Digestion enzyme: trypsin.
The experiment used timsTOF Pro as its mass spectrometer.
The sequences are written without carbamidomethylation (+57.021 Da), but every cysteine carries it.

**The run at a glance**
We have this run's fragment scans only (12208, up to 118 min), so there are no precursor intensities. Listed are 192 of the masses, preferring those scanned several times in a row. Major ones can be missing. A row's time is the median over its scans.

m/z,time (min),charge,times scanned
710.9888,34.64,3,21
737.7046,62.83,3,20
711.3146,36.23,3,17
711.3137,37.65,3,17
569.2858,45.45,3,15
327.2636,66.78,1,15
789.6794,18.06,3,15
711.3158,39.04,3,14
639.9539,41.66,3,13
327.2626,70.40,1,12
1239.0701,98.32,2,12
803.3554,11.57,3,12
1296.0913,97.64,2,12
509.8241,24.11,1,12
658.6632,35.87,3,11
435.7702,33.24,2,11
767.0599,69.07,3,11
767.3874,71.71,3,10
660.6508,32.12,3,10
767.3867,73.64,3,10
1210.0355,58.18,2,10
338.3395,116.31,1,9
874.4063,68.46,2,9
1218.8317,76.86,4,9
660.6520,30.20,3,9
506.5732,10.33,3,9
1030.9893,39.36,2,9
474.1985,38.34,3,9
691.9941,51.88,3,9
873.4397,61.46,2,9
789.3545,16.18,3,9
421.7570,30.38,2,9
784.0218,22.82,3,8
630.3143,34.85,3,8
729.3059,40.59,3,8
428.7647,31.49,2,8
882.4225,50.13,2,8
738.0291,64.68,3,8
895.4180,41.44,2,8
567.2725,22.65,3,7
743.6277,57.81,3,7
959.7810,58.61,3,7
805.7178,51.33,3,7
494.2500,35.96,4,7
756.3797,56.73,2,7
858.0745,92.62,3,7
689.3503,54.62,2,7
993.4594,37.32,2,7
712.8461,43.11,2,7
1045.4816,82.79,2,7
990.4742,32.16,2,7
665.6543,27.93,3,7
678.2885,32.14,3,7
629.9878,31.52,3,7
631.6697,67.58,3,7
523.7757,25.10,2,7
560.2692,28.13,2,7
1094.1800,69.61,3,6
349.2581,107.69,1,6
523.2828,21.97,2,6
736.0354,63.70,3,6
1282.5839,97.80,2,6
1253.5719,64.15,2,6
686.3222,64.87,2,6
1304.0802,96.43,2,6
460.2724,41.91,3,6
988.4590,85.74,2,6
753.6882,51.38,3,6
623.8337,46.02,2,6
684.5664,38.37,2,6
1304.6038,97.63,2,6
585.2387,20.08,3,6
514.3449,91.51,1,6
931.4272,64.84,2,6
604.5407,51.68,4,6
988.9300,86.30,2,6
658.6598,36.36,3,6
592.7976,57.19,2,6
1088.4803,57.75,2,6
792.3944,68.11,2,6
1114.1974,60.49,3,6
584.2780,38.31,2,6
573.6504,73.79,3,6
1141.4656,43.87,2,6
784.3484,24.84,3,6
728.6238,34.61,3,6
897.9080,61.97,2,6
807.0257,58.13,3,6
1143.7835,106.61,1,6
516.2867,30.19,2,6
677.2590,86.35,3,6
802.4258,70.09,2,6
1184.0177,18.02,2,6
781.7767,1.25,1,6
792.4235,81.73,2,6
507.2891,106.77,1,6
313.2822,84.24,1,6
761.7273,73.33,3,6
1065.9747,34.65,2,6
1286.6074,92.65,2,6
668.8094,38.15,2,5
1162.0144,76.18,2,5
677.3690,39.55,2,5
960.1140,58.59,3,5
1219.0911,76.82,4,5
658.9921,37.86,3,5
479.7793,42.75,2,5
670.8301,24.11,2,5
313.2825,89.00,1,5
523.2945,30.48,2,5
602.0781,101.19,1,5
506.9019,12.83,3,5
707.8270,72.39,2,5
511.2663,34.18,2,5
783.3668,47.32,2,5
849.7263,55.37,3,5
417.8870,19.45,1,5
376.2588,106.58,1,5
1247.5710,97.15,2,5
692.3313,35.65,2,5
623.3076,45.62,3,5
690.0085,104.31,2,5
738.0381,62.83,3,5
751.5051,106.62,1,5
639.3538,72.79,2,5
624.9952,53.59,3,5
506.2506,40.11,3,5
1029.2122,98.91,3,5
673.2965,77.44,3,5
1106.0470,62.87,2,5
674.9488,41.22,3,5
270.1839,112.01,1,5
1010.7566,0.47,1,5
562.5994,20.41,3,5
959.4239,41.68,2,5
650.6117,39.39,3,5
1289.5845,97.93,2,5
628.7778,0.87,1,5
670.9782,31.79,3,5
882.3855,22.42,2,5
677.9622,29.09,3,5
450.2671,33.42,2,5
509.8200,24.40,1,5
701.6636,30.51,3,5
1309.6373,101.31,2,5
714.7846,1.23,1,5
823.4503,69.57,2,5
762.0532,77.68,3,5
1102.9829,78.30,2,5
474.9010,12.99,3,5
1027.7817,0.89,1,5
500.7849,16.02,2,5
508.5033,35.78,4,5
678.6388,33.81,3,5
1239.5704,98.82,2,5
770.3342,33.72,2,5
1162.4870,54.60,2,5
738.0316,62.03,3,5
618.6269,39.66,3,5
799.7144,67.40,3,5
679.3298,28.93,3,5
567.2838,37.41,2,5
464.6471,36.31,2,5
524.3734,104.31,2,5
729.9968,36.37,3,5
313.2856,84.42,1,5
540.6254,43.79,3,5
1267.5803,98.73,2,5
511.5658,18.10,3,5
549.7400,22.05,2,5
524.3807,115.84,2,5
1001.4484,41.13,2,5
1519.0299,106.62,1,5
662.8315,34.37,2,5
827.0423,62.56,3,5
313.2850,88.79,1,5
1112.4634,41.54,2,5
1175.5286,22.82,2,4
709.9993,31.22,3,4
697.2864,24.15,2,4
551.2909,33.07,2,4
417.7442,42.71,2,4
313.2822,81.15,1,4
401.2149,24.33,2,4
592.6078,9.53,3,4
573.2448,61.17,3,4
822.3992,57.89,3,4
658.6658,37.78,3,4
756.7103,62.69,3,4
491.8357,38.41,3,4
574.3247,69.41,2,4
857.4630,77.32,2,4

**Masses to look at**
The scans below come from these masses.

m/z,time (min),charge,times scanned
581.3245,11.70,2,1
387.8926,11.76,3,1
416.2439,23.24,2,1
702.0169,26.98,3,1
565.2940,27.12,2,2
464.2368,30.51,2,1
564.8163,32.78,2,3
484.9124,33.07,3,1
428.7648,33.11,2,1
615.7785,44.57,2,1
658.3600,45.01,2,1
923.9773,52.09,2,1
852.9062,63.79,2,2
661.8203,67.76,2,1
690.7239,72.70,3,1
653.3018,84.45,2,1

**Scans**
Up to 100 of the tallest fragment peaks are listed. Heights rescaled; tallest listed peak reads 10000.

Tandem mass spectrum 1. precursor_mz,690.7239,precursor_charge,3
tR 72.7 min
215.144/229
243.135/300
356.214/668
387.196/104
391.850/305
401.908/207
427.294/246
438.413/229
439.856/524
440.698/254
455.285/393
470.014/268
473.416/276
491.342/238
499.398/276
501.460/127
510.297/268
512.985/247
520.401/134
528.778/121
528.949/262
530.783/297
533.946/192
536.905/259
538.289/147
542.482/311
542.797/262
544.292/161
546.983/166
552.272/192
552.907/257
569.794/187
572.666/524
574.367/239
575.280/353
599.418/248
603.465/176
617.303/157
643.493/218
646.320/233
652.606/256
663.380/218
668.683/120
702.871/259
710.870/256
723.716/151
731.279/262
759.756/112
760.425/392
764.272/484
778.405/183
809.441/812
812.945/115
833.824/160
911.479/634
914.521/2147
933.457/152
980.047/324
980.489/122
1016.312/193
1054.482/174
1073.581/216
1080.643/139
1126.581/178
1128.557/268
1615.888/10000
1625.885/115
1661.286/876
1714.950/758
Interpretation: LELVPVTSANRIPYLQTR
Estimated confidence: toss-up, 60%
Peaks accounted for:
1615.888	y14
914.521	y16^2
1714.950	y15
356.214	b3
455.285	b4
243.135	b2
387.196	y3-NH3

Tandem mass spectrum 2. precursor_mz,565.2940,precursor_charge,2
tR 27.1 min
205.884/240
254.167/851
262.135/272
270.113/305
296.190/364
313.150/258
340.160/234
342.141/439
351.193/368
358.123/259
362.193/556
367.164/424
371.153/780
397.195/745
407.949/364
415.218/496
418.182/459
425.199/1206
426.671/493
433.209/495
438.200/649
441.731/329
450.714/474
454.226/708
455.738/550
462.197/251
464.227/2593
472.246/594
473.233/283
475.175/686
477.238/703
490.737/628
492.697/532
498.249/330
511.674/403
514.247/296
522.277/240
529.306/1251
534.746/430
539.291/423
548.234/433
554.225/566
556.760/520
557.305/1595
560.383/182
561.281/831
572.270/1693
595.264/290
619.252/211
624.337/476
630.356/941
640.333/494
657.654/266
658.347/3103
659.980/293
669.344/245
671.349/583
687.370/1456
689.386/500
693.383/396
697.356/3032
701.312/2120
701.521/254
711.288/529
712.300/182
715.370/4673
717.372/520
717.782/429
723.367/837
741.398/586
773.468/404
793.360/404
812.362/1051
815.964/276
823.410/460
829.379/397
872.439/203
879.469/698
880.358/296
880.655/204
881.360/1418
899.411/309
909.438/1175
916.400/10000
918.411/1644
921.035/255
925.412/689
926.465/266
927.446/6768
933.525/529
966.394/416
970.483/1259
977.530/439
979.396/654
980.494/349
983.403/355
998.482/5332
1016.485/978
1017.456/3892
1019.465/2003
Interpretation: IRTGETGPDAL
Estimated confidence: near certain, 99%
Peaks accounted for:
927.446	b9
998.482	b10
715.370	b7
658.347	b6
697.356	b7-H2O
464.227	b9^2
557.305	b5
687.370	a7
970.483	a10
529.306	a5
909.438	b9-H2O
1016.485	y10
630.356	a6
371.153	internal TGPD
454.226	y5-H2O
490.737	b10-H2O^2
415.218	y4
640.333	b6-H2O
539.291	b5-H2O

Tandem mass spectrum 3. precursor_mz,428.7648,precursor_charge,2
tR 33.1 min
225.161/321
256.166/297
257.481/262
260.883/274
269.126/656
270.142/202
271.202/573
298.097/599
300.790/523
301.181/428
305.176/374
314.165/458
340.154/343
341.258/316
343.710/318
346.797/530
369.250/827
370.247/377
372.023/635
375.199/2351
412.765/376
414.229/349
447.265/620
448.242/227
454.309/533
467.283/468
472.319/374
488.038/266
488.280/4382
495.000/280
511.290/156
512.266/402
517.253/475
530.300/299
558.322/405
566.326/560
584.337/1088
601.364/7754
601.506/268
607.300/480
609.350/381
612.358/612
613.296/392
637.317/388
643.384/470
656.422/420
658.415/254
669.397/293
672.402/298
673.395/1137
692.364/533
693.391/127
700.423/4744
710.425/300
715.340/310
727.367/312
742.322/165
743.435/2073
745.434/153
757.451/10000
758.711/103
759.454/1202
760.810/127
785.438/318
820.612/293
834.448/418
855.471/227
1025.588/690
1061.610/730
Interpretation: VGVLIAER
Estimated confidence: near certain, 99%
Peaks accounted for:
757.451	y7
601.364	y5
700.423	y6
488.280	y4
375.199	y3
584.337	y5-NH3
369.250	b4
256.166	b3

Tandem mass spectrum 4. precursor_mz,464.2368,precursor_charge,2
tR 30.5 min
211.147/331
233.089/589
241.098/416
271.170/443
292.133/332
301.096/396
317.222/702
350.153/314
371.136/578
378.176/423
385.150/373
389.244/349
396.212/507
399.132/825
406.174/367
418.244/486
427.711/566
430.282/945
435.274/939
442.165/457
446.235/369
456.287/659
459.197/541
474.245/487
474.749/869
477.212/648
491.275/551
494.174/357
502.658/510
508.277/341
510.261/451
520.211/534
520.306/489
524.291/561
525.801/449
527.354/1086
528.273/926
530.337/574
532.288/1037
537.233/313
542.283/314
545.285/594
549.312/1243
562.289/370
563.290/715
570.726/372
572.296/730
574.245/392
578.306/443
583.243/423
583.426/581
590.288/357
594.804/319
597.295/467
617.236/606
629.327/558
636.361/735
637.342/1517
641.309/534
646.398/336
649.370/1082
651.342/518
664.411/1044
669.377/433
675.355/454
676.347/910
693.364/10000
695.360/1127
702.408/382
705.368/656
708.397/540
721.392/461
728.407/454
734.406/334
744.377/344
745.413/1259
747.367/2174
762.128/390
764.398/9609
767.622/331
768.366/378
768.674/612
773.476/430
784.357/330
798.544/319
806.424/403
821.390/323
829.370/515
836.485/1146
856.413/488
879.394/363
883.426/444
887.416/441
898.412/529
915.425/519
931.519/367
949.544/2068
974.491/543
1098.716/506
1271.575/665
Interpretation: YAGSNFLR
Estimated confidence: very likely, 85%
Peaks accounted for:
693.364	y6
764.398	y7
747.367	y7-NH3
549.312	y4
532.288	y4-NH3
435.274	y3
676.347	y6-NH3
418.244	y3-NH3
675.355	y6-H2O
292.133	b3

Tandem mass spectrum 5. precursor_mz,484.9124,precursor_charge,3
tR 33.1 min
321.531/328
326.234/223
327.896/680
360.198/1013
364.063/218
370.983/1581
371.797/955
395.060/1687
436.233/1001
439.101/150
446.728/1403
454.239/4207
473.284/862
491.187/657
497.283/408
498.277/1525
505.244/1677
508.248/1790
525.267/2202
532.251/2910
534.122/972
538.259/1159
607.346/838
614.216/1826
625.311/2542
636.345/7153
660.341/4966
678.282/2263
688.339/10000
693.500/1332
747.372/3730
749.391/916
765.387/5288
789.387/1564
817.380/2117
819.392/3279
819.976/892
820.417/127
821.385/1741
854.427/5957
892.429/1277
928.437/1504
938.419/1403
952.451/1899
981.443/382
Interpretation: RAPEAYEYLANR
Estimated confidence: near certain, 99%
Peaks accounted for:
688.339	b6
636.345	y5
765.387	y6
660.341	a6
454.239	b4
747.372	y6-H2O
817.380	b7
508.248	b5-NH3
789.387	a7
538.259	b9-H2O^2
360.198	y3
436.233	b4-H2O
473.284	y4

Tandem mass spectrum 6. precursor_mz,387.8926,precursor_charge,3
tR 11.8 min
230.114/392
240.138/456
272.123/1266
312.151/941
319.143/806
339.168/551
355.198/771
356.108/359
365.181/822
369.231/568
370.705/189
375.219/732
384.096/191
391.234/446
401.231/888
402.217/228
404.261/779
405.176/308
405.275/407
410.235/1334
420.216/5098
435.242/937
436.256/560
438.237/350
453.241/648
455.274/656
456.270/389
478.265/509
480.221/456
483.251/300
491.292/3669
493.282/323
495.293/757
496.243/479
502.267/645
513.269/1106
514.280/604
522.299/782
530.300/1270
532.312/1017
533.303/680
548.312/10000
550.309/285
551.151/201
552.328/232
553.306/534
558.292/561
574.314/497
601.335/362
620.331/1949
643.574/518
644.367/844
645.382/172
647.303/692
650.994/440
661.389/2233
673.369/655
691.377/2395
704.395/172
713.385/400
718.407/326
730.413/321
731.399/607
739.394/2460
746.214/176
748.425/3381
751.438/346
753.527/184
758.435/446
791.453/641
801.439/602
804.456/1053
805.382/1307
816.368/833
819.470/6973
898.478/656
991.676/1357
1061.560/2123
Interpretation: TQIASIGSTRK
Estimated confidence: near certain, 99%
Peaks accounted for:
548.312	y5
819.470	y8
491.292	y4
748.425	y7
661.389	y6
410.235	y8^2
530.300	y5-H2O
401.231	y8-H2O^2
644.367	y6-NH3
522.299	y10-NH3^2
404.261	y3
731.399	y7-NH3
230.114	b2
730.413	y7-H2O
483.251	b5-H2O

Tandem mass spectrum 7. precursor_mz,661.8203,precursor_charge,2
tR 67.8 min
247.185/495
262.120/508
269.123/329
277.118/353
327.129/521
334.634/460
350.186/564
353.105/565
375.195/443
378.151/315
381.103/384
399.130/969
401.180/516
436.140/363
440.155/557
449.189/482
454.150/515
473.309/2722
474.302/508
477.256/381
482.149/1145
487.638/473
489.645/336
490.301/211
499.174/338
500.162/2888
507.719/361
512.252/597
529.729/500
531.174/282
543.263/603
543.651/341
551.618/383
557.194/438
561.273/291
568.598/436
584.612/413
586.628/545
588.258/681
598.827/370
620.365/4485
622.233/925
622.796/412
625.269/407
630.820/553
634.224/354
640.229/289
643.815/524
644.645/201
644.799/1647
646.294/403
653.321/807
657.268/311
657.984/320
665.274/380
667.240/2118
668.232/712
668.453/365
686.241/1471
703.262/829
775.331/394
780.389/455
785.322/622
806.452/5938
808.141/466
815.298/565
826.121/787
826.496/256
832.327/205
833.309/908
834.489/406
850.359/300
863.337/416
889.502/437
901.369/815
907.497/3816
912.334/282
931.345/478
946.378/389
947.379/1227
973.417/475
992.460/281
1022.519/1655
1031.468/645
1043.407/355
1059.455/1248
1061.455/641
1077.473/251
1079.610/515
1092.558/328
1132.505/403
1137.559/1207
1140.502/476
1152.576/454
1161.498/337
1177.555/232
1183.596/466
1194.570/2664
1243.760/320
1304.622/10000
Interpretation: QGDDTWFNIVK
Estimated confidence: near certain, 99%
Peaks accounted for:
806.452	y6
620.365	y5
907.497	y7
500.162	b5-NH3
473.309	y4
1194.570	y10
1022.519	y8
686.241	b6-NH3
1059.455	b9-H2O
1137.559	y9
833.309	b7-NH3
703.262	b6
653.321	precursor-NH3^2
889.502	y7-H2O
946.378	b8-H2O
499.174	b5-H2O
1077.473	b9
1177.555	y10-NH3
832.327	b7-H2O

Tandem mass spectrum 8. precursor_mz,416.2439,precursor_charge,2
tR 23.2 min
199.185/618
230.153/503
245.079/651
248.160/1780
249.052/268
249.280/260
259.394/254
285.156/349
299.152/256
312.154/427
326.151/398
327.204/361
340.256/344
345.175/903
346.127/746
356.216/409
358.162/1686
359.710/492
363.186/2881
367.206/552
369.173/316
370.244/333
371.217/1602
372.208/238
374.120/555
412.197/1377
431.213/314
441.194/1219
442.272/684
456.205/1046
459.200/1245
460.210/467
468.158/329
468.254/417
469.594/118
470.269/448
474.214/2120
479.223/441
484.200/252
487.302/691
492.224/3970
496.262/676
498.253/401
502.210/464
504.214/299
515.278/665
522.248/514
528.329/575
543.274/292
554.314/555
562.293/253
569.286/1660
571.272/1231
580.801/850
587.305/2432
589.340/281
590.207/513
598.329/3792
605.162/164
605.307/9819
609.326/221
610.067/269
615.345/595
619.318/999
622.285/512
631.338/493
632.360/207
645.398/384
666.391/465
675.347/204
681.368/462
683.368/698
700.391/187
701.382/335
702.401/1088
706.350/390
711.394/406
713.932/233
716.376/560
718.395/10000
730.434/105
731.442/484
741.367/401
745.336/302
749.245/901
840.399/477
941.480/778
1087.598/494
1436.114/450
Interpretation: IILEDTK
Estimated confidence: near certain, 99%
Peaks accounted for:
718.395	y6
605.307	y5
492.224	y4
363.186	y3
587.305	y5-H2O
474.214	y4-H2O
248.160	y2
345.175	y3-H2O
230.153	y2-H2O
356.216	internal ILE
340.256	b3
701.382	y6-NH3
700.391	y6-H2O

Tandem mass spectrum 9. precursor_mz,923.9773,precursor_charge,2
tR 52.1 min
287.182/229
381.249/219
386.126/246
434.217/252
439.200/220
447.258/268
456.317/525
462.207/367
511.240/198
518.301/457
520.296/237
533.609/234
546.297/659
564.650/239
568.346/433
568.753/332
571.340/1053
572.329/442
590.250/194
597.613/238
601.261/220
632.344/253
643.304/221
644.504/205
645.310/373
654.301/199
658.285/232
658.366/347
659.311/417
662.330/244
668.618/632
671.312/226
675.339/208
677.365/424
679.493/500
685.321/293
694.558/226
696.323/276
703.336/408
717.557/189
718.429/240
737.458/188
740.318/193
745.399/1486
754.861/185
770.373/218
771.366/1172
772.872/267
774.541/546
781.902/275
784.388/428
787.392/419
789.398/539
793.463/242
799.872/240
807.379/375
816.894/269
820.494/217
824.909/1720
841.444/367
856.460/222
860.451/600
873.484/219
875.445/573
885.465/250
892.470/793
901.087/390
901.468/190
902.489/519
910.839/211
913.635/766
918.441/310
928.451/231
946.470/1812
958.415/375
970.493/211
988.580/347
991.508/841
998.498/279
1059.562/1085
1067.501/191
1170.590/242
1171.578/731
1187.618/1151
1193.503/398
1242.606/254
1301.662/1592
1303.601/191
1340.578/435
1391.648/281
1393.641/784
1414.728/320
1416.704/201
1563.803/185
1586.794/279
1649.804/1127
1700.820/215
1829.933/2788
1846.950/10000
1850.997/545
Interpretation: VVSM(+15.99)INQLSNSSDPVLK
Estimated confidence: near certain, 99%
Peaks accounted for:
1846.950	precursor
946.470	y9
824.909	y15^2
1301.662	y12
745.399	y7
771.366	b7-NH3
1187.618	y11
1059.562	y10
571.340	y5
1171.578	b11-H2O
546.297	b5
456.317	y4
841.444	y8-H2O
658.366	y6
1414.728	y13
1391.648	b13
772.872	y14-NH3^2
1170.590	y11-NH3
928.451	y9-H2O
643.304	b6-NH3
873.484	a8
770.373	b7-H2O
1700.820	b16
970.493	b9-H2O
901.468	b8

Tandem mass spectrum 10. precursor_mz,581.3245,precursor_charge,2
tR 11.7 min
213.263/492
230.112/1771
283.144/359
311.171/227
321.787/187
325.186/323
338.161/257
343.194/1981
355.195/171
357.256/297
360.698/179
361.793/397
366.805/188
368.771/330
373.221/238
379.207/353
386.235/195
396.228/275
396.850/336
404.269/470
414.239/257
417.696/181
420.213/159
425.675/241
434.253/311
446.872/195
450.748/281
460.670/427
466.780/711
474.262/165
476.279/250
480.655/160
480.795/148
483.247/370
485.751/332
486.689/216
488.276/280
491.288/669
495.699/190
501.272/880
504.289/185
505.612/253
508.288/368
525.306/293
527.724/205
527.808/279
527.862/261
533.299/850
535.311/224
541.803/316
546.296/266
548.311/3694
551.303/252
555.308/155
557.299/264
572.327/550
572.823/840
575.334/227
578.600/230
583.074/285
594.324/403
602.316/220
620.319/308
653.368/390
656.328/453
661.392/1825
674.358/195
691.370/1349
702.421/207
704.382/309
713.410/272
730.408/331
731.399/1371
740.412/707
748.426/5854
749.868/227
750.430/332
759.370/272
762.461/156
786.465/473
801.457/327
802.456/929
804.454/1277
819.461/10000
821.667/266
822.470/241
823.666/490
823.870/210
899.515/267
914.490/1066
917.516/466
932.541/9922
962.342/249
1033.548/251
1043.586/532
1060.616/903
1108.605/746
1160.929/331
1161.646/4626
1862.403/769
The same neutral mass as scan 6, at another charge and at about the same time. Recurring here: scan 6's b2, y3, y4, y5, y6, y7 and y8.
Interpretation: TQIASIGSTRK
Estimated confidence: near certain, 99%
Peaks accounted for:
819.461	y8
932.541	y9
748.426	y7
1161.646	precursor
548.311	y5
343.194	b3
661.392	y6
230.112	b2
731.399	y7-NH3
802.456	y8-NH3
1060.616	y10
501.272	b5
572.823	precursor-NH3^2
466.780	y9^2
491.288	y4
572.327	precursor-H2O^2
1043.586	y10-NH3
404.269	y3
653.368	b7-H2O
483.247	b5-H2O
508.288	b10^2
730.408	y7-H2O
801.457	y8-H2O
325.186	b3-H2O
396.228	b4-H2O
414.239	b4
386.235	a4
474.262	y4-NH3

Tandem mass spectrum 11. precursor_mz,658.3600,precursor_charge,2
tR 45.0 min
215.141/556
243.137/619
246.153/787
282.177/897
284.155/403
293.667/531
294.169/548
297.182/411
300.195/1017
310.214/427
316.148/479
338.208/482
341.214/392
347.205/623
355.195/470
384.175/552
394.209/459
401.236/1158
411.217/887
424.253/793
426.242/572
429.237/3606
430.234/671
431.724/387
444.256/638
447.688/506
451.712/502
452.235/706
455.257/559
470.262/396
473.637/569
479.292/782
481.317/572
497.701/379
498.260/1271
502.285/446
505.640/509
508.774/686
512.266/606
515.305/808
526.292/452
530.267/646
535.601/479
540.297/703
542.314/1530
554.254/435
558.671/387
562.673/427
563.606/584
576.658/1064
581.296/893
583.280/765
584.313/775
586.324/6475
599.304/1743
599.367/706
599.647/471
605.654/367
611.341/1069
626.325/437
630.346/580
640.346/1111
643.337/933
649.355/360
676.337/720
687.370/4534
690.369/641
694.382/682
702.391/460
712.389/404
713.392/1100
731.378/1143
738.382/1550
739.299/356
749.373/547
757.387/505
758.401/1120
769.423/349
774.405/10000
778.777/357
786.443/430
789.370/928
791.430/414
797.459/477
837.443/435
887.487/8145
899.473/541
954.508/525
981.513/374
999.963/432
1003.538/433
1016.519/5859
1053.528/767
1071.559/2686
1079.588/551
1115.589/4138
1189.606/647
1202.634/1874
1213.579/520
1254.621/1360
Interpretation: ISVELSTPAATAR
Estimated confidence: near certain, 99%
Peaks accounted for:
774.405	y8
887.487	y9
586.324	y6
1016.519	y10
687.370	y7
1115.589	y11
429.237	b4
1202.634	y12
542.314	b5
401.236	a4
611.341	b6-H2O
300.195	b3
282.177	b3-H2O
411.217	b4-H2O
246.153	y2
508.774	y10^2
444.256	y9^2
347.205	y3
293.667	y6^2
757.387	y8-NH3
316.148	internal SVE
712.389	b7-H2O
649.355	precursor-H2O^2

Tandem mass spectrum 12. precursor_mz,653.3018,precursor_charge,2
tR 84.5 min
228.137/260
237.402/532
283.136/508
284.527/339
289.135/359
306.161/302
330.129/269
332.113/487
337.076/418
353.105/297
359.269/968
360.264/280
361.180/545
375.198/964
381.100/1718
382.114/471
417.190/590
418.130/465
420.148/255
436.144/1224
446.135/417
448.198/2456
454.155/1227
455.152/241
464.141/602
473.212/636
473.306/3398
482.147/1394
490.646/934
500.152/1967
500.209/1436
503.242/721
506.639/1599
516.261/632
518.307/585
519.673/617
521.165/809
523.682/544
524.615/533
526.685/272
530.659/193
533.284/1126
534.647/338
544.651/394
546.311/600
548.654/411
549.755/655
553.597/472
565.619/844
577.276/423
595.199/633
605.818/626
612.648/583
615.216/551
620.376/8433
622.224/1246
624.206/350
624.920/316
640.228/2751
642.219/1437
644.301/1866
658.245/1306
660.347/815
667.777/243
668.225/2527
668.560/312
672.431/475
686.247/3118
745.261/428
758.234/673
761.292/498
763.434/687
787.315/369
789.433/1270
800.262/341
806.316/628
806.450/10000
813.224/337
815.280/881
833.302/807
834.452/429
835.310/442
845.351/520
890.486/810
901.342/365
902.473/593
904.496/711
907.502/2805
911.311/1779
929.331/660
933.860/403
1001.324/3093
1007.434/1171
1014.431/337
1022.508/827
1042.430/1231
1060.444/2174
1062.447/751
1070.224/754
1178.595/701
Against scan 7, the neutral mass is about 17.04 Da lighter. The peaks in common include that scan's y4, y5, y6 and y7. Shifted by that mass: scan 7's b9 to 1060.444.
Interpretation: (-17.03)-QGDDTWFNIVK
Estimated confidence: near certain, 99%
Peaks accounted for:
806.450	y6
620.376	y5
473.306	y4
686.247	b6
907.502	y7
668.225	b6-H2O
448.198	internal WFN
1060.444	b9
644.301	precursor-H2O^2
381.100	b4-H2O
482.147	b5-H2O
658.245	a6
789.433	y6-NH3
1042.430	b9-H2O
359.269	y3
890.486	y7-NH3
833.302	b7
929.331	b8-H2O

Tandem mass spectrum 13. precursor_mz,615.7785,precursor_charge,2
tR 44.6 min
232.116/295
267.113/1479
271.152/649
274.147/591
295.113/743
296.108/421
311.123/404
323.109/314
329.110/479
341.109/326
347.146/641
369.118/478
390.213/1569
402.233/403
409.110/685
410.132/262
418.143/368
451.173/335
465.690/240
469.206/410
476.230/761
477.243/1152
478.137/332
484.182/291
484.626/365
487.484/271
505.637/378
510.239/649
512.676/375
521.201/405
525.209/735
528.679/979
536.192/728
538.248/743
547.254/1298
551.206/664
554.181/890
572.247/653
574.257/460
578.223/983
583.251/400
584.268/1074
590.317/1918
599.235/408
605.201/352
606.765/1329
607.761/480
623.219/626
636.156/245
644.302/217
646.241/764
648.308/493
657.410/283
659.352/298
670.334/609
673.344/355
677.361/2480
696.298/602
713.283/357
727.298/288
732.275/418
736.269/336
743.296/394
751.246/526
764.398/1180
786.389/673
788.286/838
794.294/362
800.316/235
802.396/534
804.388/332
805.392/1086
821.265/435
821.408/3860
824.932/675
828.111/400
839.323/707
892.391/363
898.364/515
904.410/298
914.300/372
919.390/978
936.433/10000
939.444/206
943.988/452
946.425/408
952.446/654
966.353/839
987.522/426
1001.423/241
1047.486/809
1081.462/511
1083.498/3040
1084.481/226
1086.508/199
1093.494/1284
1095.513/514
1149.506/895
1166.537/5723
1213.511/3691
Interpretation: M(+15.99)FDGSSISGWK
Estimated confidence: near certain, 99%
Peaks accounted for:
936.433	y9
821.408	y8
1083.498	y10
677.361	y6
590.317	y5
390.213	y3
267.113	a2
606.765	precursor-H2O^2
764.398	y7
477.243	y4
554.181	b5
295.113	b2
623.219	b6-H2O
898.364	b9
804.388	y8-NH3
659.352	y6-H2O
410.132	b3

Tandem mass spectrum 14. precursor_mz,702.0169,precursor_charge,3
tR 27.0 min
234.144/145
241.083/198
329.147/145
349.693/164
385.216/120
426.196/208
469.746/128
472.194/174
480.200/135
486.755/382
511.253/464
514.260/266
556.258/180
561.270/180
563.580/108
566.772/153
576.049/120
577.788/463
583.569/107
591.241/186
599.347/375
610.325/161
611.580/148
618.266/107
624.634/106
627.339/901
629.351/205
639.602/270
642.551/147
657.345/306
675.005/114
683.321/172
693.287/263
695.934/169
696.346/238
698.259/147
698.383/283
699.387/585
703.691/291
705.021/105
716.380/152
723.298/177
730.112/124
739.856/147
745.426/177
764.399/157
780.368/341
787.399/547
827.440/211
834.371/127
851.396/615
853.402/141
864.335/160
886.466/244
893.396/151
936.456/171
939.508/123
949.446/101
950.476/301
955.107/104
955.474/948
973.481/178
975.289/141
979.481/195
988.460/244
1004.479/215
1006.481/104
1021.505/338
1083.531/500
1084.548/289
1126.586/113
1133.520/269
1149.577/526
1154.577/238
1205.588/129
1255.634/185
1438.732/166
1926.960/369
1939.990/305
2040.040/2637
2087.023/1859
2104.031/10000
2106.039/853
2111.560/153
Interpretation: RDLELAQEQAVANM(+15.99)RESK
Estimated confidence: near certain, 99%
Peaks accounted for:
2104.031	precursor
955.474	b8
627.339	b5
851.396	y7
787.399	y14-NH3^2
1149.577	y10
1083.531	b9
511.253	y9^2
577.788	b10^2
599.347	a5
780.368	y6
1021.505	y9
950.476	y8
698.383	b6
514.260	b4
886.466	y8-CH4SO
696.346	precursor-NH3^3
1154.577	b10
1004.479	y9-NH3
979.481	b17^2
1438.732	b13
349.693	b6^2
610.325	b5-NH3
566.772	y10-NH3^2
234.144	y2
329.147	internal AQE
834.371	y7-NH3
385.216	b3
1126.586	a10

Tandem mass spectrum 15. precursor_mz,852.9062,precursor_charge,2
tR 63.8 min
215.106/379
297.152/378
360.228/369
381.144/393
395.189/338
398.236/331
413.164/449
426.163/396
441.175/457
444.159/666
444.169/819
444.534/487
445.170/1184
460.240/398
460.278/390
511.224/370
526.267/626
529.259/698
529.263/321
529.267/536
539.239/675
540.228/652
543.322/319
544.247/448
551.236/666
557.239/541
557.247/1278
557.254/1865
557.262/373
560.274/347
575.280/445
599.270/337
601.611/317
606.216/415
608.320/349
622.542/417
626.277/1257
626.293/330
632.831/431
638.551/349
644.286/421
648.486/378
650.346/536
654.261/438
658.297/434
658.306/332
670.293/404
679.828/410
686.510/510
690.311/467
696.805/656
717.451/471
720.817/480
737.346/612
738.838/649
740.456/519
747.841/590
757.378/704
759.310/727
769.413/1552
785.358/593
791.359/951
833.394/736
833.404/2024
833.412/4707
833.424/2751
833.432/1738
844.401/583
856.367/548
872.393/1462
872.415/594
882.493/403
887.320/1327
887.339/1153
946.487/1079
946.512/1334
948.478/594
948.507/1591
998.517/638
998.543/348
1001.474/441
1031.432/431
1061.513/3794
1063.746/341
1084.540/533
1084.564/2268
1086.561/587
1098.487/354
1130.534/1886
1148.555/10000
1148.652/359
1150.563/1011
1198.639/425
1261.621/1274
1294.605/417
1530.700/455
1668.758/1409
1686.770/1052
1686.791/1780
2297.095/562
Interpretation: DVNDISDLPEM(+15.99)TLAR
Estimated confidence: near certain, 99%
Peaks accounted for:
1148.555	y10
1061.513	y9
833.424	y7
1084.564	y10-CH4SO
1130.534	y10-H2O
557.254	b5
769.413	y7-CH4SO
872.393	b8
1261.621	y11
626.277	b6-H2O
946.487	y8
444.169	b4
759.310	b7
529.259	a5
539.239	b5-H2O
540.228	b5-NH3
737.346	y13-NH3^2
844.401	precursor-NH3^2
1530.700	b14
644.286	b6
679.828	y12-H2O^2
426.163	b4-H2O
460.278	y4
1098.487	b10
543.322	y5-CH4SO

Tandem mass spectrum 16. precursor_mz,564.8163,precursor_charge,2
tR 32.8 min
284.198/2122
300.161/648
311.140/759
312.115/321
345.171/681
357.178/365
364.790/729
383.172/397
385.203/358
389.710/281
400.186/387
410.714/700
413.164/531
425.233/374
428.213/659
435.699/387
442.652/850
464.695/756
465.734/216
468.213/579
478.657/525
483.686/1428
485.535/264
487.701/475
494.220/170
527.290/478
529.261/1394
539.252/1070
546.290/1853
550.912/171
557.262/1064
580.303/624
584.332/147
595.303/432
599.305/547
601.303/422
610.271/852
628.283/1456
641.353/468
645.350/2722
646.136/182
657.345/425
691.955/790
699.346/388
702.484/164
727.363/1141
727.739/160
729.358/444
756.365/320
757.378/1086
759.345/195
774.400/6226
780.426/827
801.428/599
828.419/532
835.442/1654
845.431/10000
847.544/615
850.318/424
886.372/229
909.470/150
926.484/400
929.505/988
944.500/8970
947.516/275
Interpretation: AIVAEVQEAAK
Estimated confidence: near certain, 99%
Peaks accounted for:
845.431	y8
944.500	y9
774.400	y7
645.350	y6
284.198	b3
546.290	y5
529.261	y5-NH3
757.378	y7-NH3
428.213	internal AEVQ
828.419	y8-NH3
926.484	y9-H2O
357.178	internal EVQ

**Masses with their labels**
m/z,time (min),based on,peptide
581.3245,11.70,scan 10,TQIASIGSTRK
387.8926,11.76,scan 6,TQIASIGSTRK
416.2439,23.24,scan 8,IILEDTK
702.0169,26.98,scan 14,RDLELAQEQAVANM(+15.99)RESK
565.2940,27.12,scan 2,IRTGETGPDAL
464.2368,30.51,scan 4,YAGSNFLR
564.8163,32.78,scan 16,AIVAEVQEAAK
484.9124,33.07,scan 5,RAPEAYEYLANR
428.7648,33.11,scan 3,VGVLIAER
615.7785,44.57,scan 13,M(+15.99)FDGSSISGWK
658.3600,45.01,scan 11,ISVELSTPAATAR
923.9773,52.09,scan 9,VVSM(+15.99)INQLSNSSDPVLK
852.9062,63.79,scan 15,DVNDISDLPEM(+15.99)TLAR
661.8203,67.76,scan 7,QGDDTWFNIVK
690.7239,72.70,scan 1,LELVPVTSANRIPYLQTR (uncertain)
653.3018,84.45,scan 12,(-17.03)-QGDDTWFNIVK